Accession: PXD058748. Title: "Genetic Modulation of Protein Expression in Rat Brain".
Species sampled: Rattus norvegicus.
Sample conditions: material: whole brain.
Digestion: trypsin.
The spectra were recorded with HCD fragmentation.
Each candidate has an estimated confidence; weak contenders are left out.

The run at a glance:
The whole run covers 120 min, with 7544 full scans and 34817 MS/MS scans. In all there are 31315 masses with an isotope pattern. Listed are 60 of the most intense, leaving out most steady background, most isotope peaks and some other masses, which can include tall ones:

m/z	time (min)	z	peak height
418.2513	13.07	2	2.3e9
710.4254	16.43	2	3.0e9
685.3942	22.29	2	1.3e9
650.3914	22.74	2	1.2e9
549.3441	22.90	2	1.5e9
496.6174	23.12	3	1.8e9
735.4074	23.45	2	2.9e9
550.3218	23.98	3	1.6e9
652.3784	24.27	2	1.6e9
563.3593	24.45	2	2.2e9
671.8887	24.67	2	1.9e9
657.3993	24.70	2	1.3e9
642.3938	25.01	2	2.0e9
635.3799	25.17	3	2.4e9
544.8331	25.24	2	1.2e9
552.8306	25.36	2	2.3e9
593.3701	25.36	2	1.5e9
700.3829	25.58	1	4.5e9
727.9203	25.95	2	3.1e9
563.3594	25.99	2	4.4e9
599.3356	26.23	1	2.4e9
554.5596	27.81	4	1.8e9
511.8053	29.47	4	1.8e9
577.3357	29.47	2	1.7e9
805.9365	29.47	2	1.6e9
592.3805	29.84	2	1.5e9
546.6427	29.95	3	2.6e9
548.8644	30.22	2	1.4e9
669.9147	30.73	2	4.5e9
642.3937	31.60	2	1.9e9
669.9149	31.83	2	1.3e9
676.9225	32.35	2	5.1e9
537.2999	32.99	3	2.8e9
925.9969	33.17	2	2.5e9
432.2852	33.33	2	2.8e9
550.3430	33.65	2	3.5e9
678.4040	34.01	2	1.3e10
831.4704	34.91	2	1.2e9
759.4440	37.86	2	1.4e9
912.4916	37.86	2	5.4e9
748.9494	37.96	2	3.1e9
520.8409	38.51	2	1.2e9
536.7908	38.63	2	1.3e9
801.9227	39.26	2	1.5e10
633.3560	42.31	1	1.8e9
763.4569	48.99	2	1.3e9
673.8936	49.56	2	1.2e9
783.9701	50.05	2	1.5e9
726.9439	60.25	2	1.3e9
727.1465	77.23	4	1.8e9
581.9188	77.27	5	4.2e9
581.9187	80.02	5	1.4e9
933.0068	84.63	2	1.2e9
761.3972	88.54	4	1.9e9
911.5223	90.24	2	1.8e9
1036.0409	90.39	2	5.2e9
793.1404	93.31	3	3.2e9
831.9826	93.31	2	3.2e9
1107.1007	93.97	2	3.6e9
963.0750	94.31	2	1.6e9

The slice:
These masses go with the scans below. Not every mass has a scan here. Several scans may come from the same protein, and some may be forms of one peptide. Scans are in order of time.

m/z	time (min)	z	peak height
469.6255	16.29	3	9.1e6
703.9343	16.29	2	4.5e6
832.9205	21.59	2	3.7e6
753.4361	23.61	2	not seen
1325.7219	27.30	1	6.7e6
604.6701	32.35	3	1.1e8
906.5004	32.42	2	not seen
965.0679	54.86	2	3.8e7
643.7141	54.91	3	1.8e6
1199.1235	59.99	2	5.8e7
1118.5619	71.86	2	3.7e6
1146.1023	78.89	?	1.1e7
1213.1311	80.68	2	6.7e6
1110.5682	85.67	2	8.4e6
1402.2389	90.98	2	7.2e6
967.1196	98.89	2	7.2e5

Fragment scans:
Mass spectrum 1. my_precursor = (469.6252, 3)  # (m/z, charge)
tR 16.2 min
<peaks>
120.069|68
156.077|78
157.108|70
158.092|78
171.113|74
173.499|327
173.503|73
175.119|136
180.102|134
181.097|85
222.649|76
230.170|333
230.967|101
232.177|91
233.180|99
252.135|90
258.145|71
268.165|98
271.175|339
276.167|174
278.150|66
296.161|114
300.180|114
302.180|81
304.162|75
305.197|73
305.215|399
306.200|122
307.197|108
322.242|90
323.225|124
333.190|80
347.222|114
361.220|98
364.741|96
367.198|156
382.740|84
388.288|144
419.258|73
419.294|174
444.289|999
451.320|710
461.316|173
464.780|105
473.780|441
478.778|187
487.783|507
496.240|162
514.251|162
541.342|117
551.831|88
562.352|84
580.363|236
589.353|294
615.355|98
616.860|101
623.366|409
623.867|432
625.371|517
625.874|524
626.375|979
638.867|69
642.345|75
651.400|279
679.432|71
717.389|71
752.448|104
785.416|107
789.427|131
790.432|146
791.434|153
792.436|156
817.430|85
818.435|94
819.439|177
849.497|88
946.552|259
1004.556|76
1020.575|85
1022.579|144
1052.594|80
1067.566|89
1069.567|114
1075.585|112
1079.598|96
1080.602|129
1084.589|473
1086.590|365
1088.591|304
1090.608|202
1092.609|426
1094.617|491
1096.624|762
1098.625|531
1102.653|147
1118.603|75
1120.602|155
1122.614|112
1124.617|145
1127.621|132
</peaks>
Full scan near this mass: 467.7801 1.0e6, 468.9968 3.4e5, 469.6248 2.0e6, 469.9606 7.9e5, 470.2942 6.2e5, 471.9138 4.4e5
Peak assignments: y1 at 451.320 | y2 at 580.363 | y3 at 651.400 | y4 at 752.448 | y5 at 849.497 | y6 at 946.552 | y6++ at 473.780 | b1 at 461.316 | b6++ at 478.778 | y2-H2O at 562.352 | y6-H2O++ at 464.780 | b2-NH3 at 541.342 | b2-NH3++ at 271.175 | whole tag at 305.215
Best hit: [TMTpro]-RPPTAEK[TMTpro]
Probability correct: 0.99

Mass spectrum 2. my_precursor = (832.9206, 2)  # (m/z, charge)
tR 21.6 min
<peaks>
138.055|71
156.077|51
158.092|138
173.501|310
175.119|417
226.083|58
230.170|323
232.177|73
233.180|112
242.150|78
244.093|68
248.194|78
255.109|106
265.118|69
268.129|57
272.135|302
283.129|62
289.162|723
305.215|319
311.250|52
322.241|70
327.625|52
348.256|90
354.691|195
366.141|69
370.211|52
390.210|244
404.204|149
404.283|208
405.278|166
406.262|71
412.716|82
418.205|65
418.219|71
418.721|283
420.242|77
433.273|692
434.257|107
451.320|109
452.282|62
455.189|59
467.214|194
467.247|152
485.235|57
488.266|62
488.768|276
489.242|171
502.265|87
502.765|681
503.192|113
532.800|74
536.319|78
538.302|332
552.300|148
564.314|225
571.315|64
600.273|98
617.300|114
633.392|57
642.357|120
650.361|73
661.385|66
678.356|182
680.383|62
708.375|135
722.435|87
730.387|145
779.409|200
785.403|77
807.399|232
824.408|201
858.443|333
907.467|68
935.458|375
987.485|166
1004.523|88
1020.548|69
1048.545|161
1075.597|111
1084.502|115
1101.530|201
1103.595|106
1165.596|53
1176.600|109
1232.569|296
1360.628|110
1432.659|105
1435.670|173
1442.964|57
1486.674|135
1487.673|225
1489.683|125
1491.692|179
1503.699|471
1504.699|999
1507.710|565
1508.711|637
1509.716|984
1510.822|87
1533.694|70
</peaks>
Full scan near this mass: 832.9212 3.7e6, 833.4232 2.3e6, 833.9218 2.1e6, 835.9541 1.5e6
Peak assignments: y1 at 175.119 | y2 at 289.162 | y3 at 418.205 | y4 at 489.242 | y5 at 617.300 | y6 at 730.387 | y7 at 858.443 | y8 at 987.485 | y9 at 1101.530 | y10 at 1232.569 | b1 at 433.273 | b2 at 564.314 | b3 at 678.356 | b4 at 807.399 | b5 at 935.458 | b6 at 1048.545 | b7 at 1176.600 | y1-NH3 at 158.092 | y2-NH3 at 272.135 | y5-NH3 at 600.273 | y9-NH3 at 1084.502 | a1 at 405.278 | a2 at 536.319 | a3 at 650.361 | a4 at 779.409 | a5 at 907.467 | a6 at 1020.548 | parent-NH3++ at 824.408 | int. QLQ at 370.211 | int. NEQL at 485.235 | int. MNEQ at 503.192 | whole tag at 305.215
Best hit: [TMTpro]-QMNEQLQAENR
Probability correct: 0.99

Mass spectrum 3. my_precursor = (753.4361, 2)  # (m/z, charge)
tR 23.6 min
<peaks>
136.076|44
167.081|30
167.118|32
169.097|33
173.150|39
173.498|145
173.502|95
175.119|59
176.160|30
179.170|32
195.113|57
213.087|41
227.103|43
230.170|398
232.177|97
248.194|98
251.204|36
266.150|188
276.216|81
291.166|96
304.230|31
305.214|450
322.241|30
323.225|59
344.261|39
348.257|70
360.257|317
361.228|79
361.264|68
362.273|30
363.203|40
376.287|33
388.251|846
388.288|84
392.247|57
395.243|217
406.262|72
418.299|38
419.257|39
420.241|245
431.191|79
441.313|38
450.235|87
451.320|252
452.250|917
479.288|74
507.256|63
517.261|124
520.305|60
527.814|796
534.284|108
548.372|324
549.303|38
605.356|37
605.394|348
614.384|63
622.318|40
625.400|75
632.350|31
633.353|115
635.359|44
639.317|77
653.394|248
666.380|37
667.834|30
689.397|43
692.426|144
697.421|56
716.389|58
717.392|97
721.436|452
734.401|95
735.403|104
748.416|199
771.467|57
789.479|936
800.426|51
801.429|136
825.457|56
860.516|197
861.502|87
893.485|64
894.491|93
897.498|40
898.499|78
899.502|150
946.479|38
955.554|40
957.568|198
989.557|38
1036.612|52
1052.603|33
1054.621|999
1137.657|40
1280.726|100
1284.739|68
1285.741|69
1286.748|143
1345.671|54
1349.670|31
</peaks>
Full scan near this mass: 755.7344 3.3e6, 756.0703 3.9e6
Peak assignments: y1 at 451.320 | y2 at 548.372 | y3 at 605.394 | y4 at 692.426 | y5 at 789.479 | y5++ at 395.243 | y6 at 860.516 | y7 at 957.568 | y7++ at 479.288 | y8 at 1054.621 | y8++ at 527.814 | b1 at 452.250 | b2 at 549.303 | b4 at 717.392 | y5-H2O at 771.467 | y8-H2O at 1036.612 | b4-CH4SO at 653.394 | a4 at 689.397 | parent-CH4SO++ at 721.436 | int. PP-CO at 167.118 | int. PA at 169.097 | int. PP at 195.113 | int. PPA at 266.150 | int. PPAP at 363.203 | int. PPAPS at 450.235 | int. PPAPSG at 507.256 | whole tag at 305.214
Best hit: [TMTpro]-M[Oxidation]PPAPSGPK[TMTpro]
Probability correct: 0.99

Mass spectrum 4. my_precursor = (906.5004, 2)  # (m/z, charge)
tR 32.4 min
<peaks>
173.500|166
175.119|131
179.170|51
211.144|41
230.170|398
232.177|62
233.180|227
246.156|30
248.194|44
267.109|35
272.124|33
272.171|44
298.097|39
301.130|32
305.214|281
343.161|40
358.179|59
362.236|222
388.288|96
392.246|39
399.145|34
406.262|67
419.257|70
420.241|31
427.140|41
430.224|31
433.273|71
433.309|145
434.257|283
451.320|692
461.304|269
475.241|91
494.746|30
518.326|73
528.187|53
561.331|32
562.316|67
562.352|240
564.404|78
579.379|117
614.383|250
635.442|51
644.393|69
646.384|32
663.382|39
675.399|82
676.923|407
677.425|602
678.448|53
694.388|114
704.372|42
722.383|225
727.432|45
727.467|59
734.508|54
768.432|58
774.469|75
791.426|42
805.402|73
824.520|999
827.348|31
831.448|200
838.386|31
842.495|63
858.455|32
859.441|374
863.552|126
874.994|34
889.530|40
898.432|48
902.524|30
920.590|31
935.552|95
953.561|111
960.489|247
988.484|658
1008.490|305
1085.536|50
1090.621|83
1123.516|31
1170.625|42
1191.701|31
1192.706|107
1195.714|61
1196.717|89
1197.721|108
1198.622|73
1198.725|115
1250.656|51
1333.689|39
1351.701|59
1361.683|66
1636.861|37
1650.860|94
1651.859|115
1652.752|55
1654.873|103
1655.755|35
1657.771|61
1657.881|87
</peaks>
Peak assignments: y1 at 451.320 | y2 at 614.383 | y3 at 727.467 | y4 at 824.520 | y5 at 953.561 | y6 at 1090.621 | y7 at 1250.656 | y8 at 1351.701 | b1 at 362.236 | b2 at 461.304 | b3 at 562.352 | b4 at 722.383 | b5 at 859.441 | b5++ at 430.224 | b6 at 988.484 | b6++ at 494.746 | b7 at 1085.536 | b8 at 1198.622 | b9 at 1361.683 | y5-H2O at 935.552 | y8-H2O at 1333.689 | b4-H2O at 704.372 | a2 at 433.309 | a4 at 694.388 | a5 at 831.448 | a6 at 960.489 | a8 at 1170.625 | int. PL at 211.144 | int. HE at 267.109 | int. C[Carbamidomethyl]H at 298.097 | int. TC[Carbamidomethyl]H at 399.145 | int. C[Carbamidomethyl]HE at 427.140 | int. TC[Carbamidomethyl]HE at 528.187 | whole tag at 305.214
Best hit: [TMTpro]-GVTC[Carbamidomethyl]HEPLYK[TMTpro]
Probability correct: 0.99

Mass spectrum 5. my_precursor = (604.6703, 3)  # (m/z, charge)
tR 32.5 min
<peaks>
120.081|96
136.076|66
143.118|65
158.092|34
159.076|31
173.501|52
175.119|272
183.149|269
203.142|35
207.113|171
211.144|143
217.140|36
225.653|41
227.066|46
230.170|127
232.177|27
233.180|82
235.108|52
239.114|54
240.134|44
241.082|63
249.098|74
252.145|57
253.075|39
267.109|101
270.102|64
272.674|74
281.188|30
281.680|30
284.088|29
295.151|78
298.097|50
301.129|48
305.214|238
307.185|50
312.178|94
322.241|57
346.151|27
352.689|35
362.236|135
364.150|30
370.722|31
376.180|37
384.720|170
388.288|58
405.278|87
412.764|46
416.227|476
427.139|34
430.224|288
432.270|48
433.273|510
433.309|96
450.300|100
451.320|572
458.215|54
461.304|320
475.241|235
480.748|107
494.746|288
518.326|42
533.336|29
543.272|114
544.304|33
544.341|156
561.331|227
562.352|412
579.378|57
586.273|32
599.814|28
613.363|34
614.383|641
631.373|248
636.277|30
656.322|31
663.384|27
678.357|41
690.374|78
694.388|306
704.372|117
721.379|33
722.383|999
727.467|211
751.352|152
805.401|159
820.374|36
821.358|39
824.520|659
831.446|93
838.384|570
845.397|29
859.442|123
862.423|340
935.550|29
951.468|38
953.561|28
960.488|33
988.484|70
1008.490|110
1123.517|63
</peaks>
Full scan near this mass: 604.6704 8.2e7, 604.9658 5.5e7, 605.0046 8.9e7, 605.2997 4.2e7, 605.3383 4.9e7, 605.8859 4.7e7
Same neutral mass as scan 4, at another charge and at about the same time. The peaks in common include scan 4's b5++, b6, b6++, y1, y2, y3, y4 and y5.
Peak assignments: y1 at 451.320 | y2 at 614.383 | y3 at 727.467 | y4 at 824.520 | y4++ at 412.764 | y5 at 953.561 | b1 at 362.236 | b2 at 461.304 | b3 at 562.352 | b4 at 722.383 | b5 at 859.442 | b5++ at 430.224 | b6 at 988.484 | b6++ at 494.746 | b7++ at 543.272 | b8++ at 599.814 | y5-H2O at 935.550 | b3-H2O at 544.341 | b4-H2O at 704.372 | a2 at 433.309 | a4 at 694.388 | a5 at 831.446 | a6 at 960.488 | int. PL-CO at 183.149 | int. PL at 211.144 | int. HE-CO at 239.114 | int. HE-H2O at 249.098 | int. HE at 267.109 | int. C[Carbamidomethyl]H-CO at 270.102 | int. C[Carbamidomethyl]H at 298.097 | int. C[Carbamidomethyl]HE at 427.139 | Y immonium at 136.076 | whole tag at 305.214
Best hit: [TMTpro]-GVTC[Carbamidomethyl]HEPLYK[TMTpro]
Probability correct: 0.99

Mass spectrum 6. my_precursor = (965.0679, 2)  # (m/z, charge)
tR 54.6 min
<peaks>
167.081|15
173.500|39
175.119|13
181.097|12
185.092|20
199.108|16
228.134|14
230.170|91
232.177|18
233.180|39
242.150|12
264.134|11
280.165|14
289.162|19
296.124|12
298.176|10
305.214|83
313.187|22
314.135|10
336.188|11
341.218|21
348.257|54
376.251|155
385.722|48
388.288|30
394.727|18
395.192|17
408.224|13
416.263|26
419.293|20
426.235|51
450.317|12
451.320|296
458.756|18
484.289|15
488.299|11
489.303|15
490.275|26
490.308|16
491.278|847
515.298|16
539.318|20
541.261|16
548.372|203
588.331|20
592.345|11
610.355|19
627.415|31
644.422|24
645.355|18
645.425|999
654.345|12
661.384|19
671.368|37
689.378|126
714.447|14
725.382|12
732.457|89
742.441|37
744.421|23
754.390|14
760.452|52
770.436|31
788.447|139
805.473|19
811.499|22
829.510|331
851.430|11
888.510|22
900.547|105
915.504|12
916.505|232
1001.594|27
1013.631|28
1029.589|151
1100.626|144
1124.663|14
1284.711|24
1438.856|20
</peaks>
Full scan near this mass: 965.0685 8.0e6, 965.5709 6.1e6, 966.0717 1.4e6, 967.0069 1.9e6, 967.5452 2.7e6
Peak assignments: y1 at 451.320 | y2 at 548.372 | y3 at 645.425 | y4 at 732.457 | y5 at 829.510 | y6 at 900.547 | y7 at 1013.631 | y11 at 1438.856 | b1 at 376.251 | b2 at 491.278 | b3 at 588.331 | b4 at 689.378 | b5 at 788.447 | b6 at 916.505 | b7 at 1029.589 | b8 at 1100.626 | b10 at 1284.711 | y3-H2O at 627.415 | y4-H2O at 714.447 | y5-H2O at 811.499 | y8-NH3 at 1124.663 | b4-H2O at 671.368 | b5-H2O at 770.436 | a1 at 348.257 | a4 at 661.384 | a5 at 760.452 | a6 at 888.510 | a7 at 1001.594 | int. PS-H2O at 167.081 | int. PT-H2O at 181.097 | int. PS at 185.092 | int. PT at 199.108 | int. VQ at 228.134 | int. QL at 242.150 | int. PTV-H2O at 280.165 | int. DPT-H2O at 296.124 | int. PTV at 298.176 | int. QLA at 313.187 | int. DPT at 314.135 | int. VQL at 341.218 | int. PTVQ at 426.235 | int. PTVQL at 539.318 | int. PTVQLA at 610.355 | whole tag at 305.214
Best hit: [TMTpro]-ADPTVQLAPSPPK[TMTpro]
Probability correct: 0.99

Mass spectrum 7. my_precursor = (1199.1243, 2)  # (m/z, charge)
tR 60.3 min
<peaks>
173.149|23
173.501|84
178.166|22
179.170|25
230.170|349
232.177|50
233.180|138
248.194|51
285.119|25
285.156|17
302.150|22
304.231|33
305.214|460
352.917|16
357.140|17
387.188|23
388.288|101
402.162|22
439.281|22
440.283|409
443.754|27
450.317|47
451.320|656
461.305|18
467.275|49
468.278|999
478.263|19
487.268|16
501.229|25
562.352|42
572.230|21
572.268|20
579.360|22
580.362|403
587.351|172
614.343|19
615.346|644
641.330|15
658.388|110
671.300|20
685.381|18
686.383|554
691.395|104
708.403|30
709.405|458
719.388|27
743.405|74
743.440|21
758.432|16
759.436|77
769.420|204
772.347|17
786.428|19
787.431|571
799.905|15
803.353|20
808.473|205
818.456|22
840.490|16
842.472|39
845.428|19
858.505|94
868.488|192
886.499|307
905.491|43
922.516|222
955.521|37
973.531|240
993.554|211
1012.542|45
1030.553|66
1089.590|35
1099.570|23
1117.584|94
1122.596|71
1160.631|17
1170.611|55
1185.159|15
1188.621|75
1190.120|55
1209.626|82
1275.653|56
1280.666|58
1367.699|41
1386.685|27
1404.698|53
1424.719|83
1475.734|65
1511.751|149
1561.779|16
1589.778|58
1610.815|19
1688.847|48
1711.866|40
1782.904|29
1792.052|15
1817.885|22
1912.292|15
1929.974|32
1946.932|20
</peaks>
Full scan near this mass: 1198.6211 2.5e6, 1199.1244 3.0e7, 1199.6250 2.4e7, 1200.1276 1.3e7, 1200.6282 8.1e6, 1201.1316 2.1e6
Peak assignments: y1 at 451.320 | y2 at 580.362 | y3 at 709.405 | y4 at 808.473 | y5 at 922.516 | y6 at 993.554 | y7 at 1122.596 | y8 at 1209.626 | y9 at 1280.666 | y10 at 1367.699 | y11 at 1424.719 | y12 at 1511.751 | y13 at 1610.815 | y14 at 1711.866 | y15 at 1782.904 | y16 at 1929.974 | b1 at 468.278 | b2 at 615.346 | b3 at 686.383 | b4 at 787.431 | b5 at 886.499 | b6 at 973.531 | b7 at 1030.553 | b8 at 1117.584 | b9 at 1188.621 | b10 at 1275.653 | b11 at 1404.698 | b12 at 1475.734 | b13 at 1589.778 | b14 at 1688.847 | b15 at 1817.885 | b16 at 1946.932 | y2-H2O at 562.352 | y3-H2O at 691.395 | y5-NH3 at 905.491 | b4-H2O at 769.420 | b5-H2O at 868.488 | b6-H2O at 955.521 | b7-H2O at 1012.542 | b8-H2O at 1099.570 | b9-H2O at 1170.611 | b11-H2O at 1386.685 | a1 at 440.283 | a2 at 587.351 | a3 at 658.388 | a4 at 759.436 | a5 at 858.505 | a8 at 1089.590 | a9 at 1160.631 | a13 at 1561.779 | parent-H2O++ at 1190.120 | int. ANV at 285.156 | int. SEAN at 402.162 | whole tag at 305.214
Best hit: [TMTpro]-YFATVSGSASEANVEEK[TMTpro]
Probability correct: 0.99

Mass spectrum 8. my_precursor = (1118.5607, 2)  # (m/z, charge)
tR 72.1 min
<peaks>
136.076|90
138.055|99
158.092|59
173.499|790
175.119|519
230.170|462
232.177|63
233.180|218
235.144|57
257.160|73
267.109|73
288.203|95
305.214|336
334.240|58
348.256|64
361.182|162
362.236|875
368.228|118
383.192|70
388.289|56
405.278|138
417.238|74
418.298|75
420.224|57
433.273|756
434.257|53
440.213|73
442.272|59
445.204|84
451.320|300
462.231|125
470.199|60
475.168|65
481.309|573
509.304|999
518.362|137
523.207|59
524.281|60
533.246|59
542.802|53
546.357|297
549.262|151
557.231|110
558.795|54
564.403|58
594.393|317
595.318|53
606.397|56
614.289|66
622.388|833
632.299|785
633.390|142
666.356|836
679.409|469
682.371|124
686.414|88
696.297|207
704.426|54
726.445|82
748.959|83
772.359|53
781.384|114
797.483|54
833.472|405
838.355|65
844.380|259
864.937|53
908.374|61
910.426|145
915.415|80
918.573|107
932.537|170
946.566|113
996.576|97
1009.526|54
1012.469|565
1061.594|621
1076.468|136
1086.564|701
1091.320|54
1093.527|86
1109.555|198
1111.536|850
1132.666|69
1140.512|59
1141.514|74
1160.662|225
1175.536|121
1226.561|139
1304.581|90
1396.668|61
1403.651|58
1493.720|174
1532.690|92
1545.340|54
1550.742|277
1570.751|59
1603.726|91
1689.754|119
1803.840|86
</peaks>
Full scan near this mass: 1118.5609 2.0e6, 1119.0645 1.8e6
Peak assignments: y1 at 175.119 | y3 at 361.182 | y4 at 462.231 | y5 at 549.262 | y6 at 696.297 | y8 at 908.374 | y10 at 1076.468 | y11 at 1175.536 | y13 at 1403.651 | b1 at 362.236 | b2 at 509.304 | b3 at 622.388 | b4 at 679.409 | b7 at 946.566 | b8 at 1061.594 | b9 at 1160.662 | y1-NH3 at 158.092 | y4-NH3 at 445.204 | y6-CH4SO at 632.299 | y8-CH4SO at 844.380 | y9-CH4SO at 915.415 | y10-CH4SO at 1012.469 | y11-CH4SO at 1111.536 | y12-CH4SO at 1226.561 | y14-CH4SO at 1396.668 | y15-CH4SO at 1493.720 | y16-CH4SO at 1550.742 | a1 at 334.240 | a2 at 481.309 | a3 at 594.393 | a7 at 918.573 | a9 at 1132.666 | parent-CH4SO++ at 1086.564 | parent-H2O++ at 1109.555 | int. PGID at 383.192 | whole tag at 305.214
Best hit: [TMTpro]-GFIGPGIDVPAPDM[Oxidation]STGER
Probability correct: 0.99
Probable second peptide in the scan: [TMTpro]-GAISAEVYTEEDAASYVR (2+, m/z 1118.06): b2 at 433.273 | y4 at 524.281 | b3 at 546.357 | y5 at 595.318 | b4 at 633.390 | y6 at 666.356 | b5 at 704.426 | y7 at 781.384 | b6 at 833.472 | y8 at 910.426 | b7 at 932.537 | y10 at 1140.512 | y15 at 1689.754

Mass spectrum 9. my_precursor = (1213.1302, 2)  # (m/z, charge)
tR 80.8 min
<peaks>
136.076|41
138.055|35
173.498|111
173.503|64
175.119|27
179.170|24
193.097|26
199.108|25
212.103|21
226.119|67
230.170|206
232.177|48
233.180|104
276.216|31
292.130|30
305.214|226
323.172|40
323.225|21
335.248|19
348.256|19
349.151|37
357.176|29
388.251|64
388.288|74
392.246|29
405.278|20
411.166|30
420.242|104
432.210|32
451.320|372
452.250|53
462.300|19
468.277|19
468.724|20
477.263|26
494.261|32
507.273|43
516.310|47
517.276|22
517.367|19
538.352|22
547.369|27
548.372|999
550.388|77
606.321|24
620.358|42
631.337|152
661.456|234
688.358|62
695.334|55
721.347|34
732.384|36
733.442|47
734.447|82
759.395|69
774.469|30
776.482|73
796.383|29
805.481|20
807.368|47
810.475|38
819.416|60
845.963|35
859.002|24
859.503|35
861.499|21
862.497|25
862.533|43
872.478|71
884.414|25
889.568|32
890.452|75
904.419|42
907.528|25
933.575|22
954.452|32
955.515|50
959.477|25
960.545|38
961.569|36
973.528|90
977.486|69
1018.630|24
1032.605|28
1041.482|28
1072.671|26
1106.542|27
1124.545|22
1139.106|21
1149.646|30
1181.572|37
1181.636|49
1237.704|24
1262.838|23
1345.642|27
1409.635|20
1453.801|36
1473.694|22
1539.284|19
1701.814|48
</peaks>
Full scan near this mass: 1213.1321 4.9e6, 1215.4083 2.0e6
Peak assignments: y1 at 451.320 | y2 at 548.372 | y3 at 661.456 | y4 at 776.482 | y5 at 889.568 | y8 at 1237.704 | b1 at 452.250 | b3 at 695.334 | b4 at 796.383 | b6 at 954.452 | b7 at 1041.482 | y10-H2O at 1453.801 | b2-CH4SO at 516.310 | b3-CH4SO at 631.337 | b4-CH4SO at 732.384 | b5-CH4SO at 819.416 | b6-CH4SO at 890.452 | b7-CH4SO at 977.486 | b9-CH4SO at 1181.572 | int. SFG at 292.130 | int. GYQ at 349.151 | int. QLD at 357.176 | Y immonium at 136.076 | whole tag at 305.214
Best hit: [TMTpro]-M[Oxidation]QDTSASFGYQLDLPK[TMTpro]
Probability correct: 0.99

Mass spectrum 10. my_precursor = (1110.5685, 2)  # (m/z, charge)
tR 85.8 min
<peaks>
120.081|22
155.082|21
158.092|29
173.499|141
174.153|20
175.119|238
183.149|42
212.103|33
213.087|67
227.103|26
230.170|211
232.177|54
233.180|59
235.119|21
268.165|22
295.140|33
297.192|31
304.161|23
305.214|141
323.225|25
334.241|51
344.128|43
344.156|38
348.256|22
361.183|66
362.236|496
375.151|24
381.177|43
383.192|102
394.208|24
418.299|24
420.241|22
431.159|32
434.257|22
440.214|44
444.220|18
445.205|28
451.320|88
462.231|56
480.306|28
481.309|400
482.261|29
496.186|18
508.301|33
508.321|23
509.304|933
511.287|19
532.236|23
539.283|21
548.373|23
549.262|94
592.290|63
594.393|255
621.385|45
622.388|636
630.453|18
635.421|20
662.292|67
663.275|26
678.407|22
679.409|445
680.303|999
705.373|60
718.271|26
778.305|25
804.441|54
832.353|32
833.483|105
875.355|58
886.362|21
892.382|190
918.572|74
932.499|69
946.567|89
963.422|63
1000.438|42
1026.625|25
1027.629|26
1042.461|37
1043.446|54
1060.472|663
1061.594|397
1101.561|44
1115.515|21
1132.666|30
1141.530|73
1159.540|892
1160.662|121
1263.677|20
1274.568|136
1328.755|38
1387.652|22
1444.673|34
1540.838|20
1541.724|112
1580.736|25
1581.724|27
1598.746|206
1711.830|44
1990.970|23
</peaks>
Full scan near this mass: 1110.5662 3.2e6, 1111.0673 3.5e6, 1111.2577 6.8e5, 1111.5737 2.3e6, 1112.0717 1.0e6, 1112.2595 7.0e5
Against scan 8, this peptide measures about 15.98 Da lighter. Shared peaks include scan 8's b4, b7, b8, b9, y1, y3, y4 and y5. Moved by the same mass: scan 8's y6 to 680.303, y8 to 892.382, y10 to 1060.472, y11 to 1159.540, y13 to 1387.652.
Peak assignments: y1 at 175.119 | y2 at 304.161 | y3 at 361.183 | y4 at 462.231 | y5 at 549.262 | y6 at 680.303 | y8 at 892.382 | y9 at 963.422 | y10 at 1060.472 | y11 at 1159.540 | y12 at 1274.568 | y13 at 1387.652 | y14 at 1444.673 | y15 at 1541.724 | y16 at 1598.746 | y17 at 1711.830 | b1 at 362.236 | b2 at 509.304 | b3 at 622.388 | b4 at 679.409 | b6 at 833.483 | b7 at 946.567 | b8 at 1061.594 | b9 at 1160.662 | b11 at 1328.755 | b13 at 1540.838 | y1-NH3 at 158.092 | y3-NH3 at 344.156 | y4-H2O at 444.220 | y4-NH3 at 445.205 | y5-NH3 at 532.236 | y6-H2O at 662.292 | y6-NH3 at 663.275 | y7-NH3 at 778.305 | y8-NH3 at 875.355 | y10-H2O at 1042.461 | y10-NH3 at 1043.446 | y11-H2O at 1141.530 | y16-H2O at 1580.736 | y16-NH3 at 1581.724 | a1 at 334.241 | a2 at 481.309 | a3 at 594.393 | a7 at 918.572 | a9 at 1132.666 | parent-H2O++ at 1101.561 | int. GP at 155.082 | int. GPG at 212.103 | int. PD at 213.087 | int. IGP at 268.165 | int. PDM at 344.128 | int. STGE at 375.151 | int. PAPD at 381.177 | int. PGID at 383.192 | int. PDMS at 431.159 | int. PGIDV at 482.261 | F immonium at 120.081 | whole tag at 305.214
Best hit: [TMTpro]-GFIGPGIDVPAPDMSTGER
Probability correct: 0.99

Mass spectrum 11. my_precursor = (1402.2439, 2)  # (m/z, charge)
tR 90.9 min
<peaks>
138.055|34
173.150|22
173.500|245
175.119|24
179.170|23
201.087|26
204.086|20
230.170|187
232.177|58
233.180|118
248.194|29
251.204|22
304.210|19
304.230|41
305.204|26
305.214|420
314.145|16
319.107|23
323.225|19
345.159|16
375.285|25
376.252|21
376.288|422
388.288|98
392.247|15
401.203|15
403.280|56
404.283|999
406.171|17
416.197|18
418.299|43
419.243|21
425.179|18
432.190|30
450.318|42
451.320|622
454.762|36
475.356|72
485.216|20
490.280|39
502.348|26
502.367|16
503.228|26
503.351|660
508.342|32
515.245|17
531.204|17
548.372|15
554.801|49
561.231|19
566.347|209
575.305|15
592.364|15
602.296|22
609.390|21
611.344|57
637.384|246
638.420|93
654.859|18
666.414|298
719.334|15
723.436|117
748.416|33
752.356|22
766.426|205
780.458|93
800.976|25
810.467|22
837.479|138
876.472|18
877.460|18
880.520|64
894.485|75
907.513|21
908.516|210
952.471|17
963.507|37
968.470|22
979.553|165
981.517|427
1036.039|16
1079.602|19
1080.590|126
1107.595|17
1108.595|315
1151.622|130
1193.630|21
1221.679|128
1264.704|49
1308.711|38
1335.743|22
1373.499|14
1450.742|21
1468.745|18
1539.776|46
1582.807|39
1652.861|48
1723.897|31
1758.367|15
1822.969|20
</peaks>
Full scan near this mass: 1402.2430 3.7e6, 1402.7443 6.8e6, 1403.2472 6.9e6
Peak assignments: y1 at 451.320 | y2 at 566.347 | y3 at 637.384 | y4 at 766.426 | y5 at 894.485 | y6 at 981.517 | y7 at 1080.590 | y8 at 1151.622 | y9 at 1264.704 | y10 at 1335.743 | y12 at 1582.807 | b1 at 404.283 | b2 at 503.351 | b3 at 666.414 | b4 at 723.436 | b5 at 780.458 | b6 at 837.479 | b7 at 908.516 | b8 at 979.553 | b9 at 1108.595 | b10 at 1221.679 | b11 at 1308.711 | b12 at 1468.745 | b13 at 1539.776 | b14 at 1652.861 | b15 at 1723.897 | b16 at 1822.969 | y4-H2O at 748.416 | y5-H2O at 876.472 | y5-NH3 at 877.460 | y6-H2O at 963.507 | b12-H2O at 1450.742 | a1 at 376.288 | a2 at 475.356 | a3 at 638.420 | a7 at 880.520 | int. AE at 201.087 | int. SC[Carbamidomethyl]A at 319.107 | int. C[Carbamidomethyl]AL at 345.159 | int. AEIS at 401.203 | int. C[Carbamidomethyl]ALA at 416.197 | int. ISC[Carbamidomethyl]A at 432.190 | whole tag at 305.214
Best hit: [TMTpro]-VVYGGGAAEISC[Carbamidomethyl]ALAVSQEADK[TMTpro]
Probability correct: 0.99

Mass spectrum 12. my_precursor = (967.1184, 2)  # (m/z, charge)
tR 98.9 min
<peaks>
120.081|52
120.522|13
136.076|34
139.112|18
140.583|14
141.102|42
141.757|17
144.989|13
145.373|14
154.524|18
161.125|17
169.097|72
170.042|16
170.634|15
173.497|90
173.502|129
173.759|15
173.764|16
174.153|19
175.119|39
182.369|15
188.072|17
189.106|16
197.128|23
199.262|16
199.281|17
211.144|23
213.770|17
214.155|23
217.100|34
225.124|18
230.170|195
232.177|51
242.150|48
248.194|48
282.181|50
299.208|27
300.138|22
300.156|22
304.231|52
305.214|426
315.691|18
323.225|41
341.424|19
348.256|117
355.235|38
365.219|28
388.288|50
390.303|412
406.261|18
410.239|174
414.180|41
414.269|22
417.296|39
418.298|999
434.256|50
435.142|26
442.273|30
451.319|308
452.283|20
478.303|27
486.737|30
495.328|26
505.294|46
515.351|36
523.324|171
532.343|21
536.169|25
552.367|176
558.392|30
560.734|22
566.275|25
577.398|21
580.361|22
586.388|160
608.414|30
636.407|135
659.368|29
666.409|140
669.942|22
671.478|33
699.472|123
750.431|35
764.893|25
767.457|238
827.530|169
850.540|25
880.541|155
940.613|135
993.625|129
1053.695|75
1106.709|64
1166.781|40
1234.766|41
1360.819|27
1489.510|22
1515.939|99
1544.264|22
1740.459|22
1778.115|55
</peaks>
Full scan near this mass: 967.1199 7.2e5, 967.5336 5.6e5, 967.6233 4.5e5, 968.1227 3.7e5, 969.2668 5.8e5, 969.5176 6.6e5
Peak assignments: y1 at 451.319 | y2 at 552.367 | y3 at 666.409 | y4 at 767.457 | y5 at 880.541 | y6 at 993.625 | y7 at 1106.709 | y8 at 1234.766 | y11 at 1515.939 | b1 at 418.298 | b2 at 515.351 | b3 at 586.388 | b4 at 699.472 | b5 at 827.530 | b6 at 940.613 | b7 at 1053.695 | b8 at 1166.781 | y4-NH3 at 750.431 | a1 at 390.303 | a3 at 558.392 | a4 at 671.478 | int. PA-CO at 141.102 | int. PA at 169.097 | int. LQ-CO at 214.155 | int. LQ at 242.150 | int. PAL at 282.181 | int. LQI at 355.235 | int. PALQ at 410.239 | int. PALQI at 523.324 | int. PALQIL at 636.407 | whole tag at 305.214
Best hit: [TMTpro]-LPALQILLTNTK[TMTpro]
Probability correct: 0.99

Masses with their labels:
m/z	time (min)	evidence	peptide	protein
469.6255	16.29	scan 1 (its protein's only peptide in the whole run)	[TMTpro]-RPPTAEK[TMTpro]	Eml4 (rests on one peptide)
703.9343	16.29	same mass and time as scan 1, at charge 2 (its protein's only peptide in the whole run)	[TMTpro]-RPPTAEK[TMTpro]	Eml4 (rests on one peptide)
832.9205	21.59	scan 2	[TMTpro]-QMNEQLQAENR	Ppp1r12b
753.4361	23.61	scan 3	[TMTpro]-M[Oxidation]PPAPSGPK[TMTpro]	Pclo
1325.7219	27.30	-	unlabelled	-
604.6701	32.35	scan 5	[TMTpro]-GVTC[Carbamidomethyl]HEPLYK[TMTpro]	Cntnap1
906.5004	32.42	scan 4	[TMTpro]-GVTC[Carbamidomethyl]HEPLYK[TMTpro]	Cntnap1
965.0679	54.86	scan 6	[TMTpro]-ADPTVQLAPSPPK[TMTpro]	Pclo
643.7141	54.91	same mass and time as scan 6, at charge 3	[TMTpro]-ADPTVQLAPSPPK[TMTpro]	Pclo
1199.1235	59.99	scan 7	[TMTpro]-YFATVSGSASEANVEEK[TMTpro]	Myo5a
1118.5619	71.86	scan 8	[TMTpro]-GFIGPGIDVPAPDM[Oxidation]STGER	Glud1
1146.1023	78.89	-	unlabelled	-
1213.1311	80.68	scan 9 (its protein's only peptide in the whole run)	[TMTpro]-M[Oxidation]QDTSASFGYQLDLPK[TMTpro]	Tomm40 (rests on one peptide)
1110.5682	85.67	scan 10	[TMTpro]-GFIGPGIDVPAPDMSTGER	Glud1
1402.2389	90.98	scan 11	[TMTpro]-VVYGGGAAEISC[Carbamidomethyl]ALAVSQEADK[TMTpro]	Cct5
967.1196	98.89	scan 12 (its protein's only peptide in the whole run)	[TMTpro]-LPALQILLTNTK[TMTpro]	Mvk (rests on one peptide)

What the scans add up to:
- Scans 3 and 6: 2 peptides of Protein piccolo (Pclo, Q9JKS6). These scans cover residues 1076-1084 and 3552-3564 of its 5085 residues.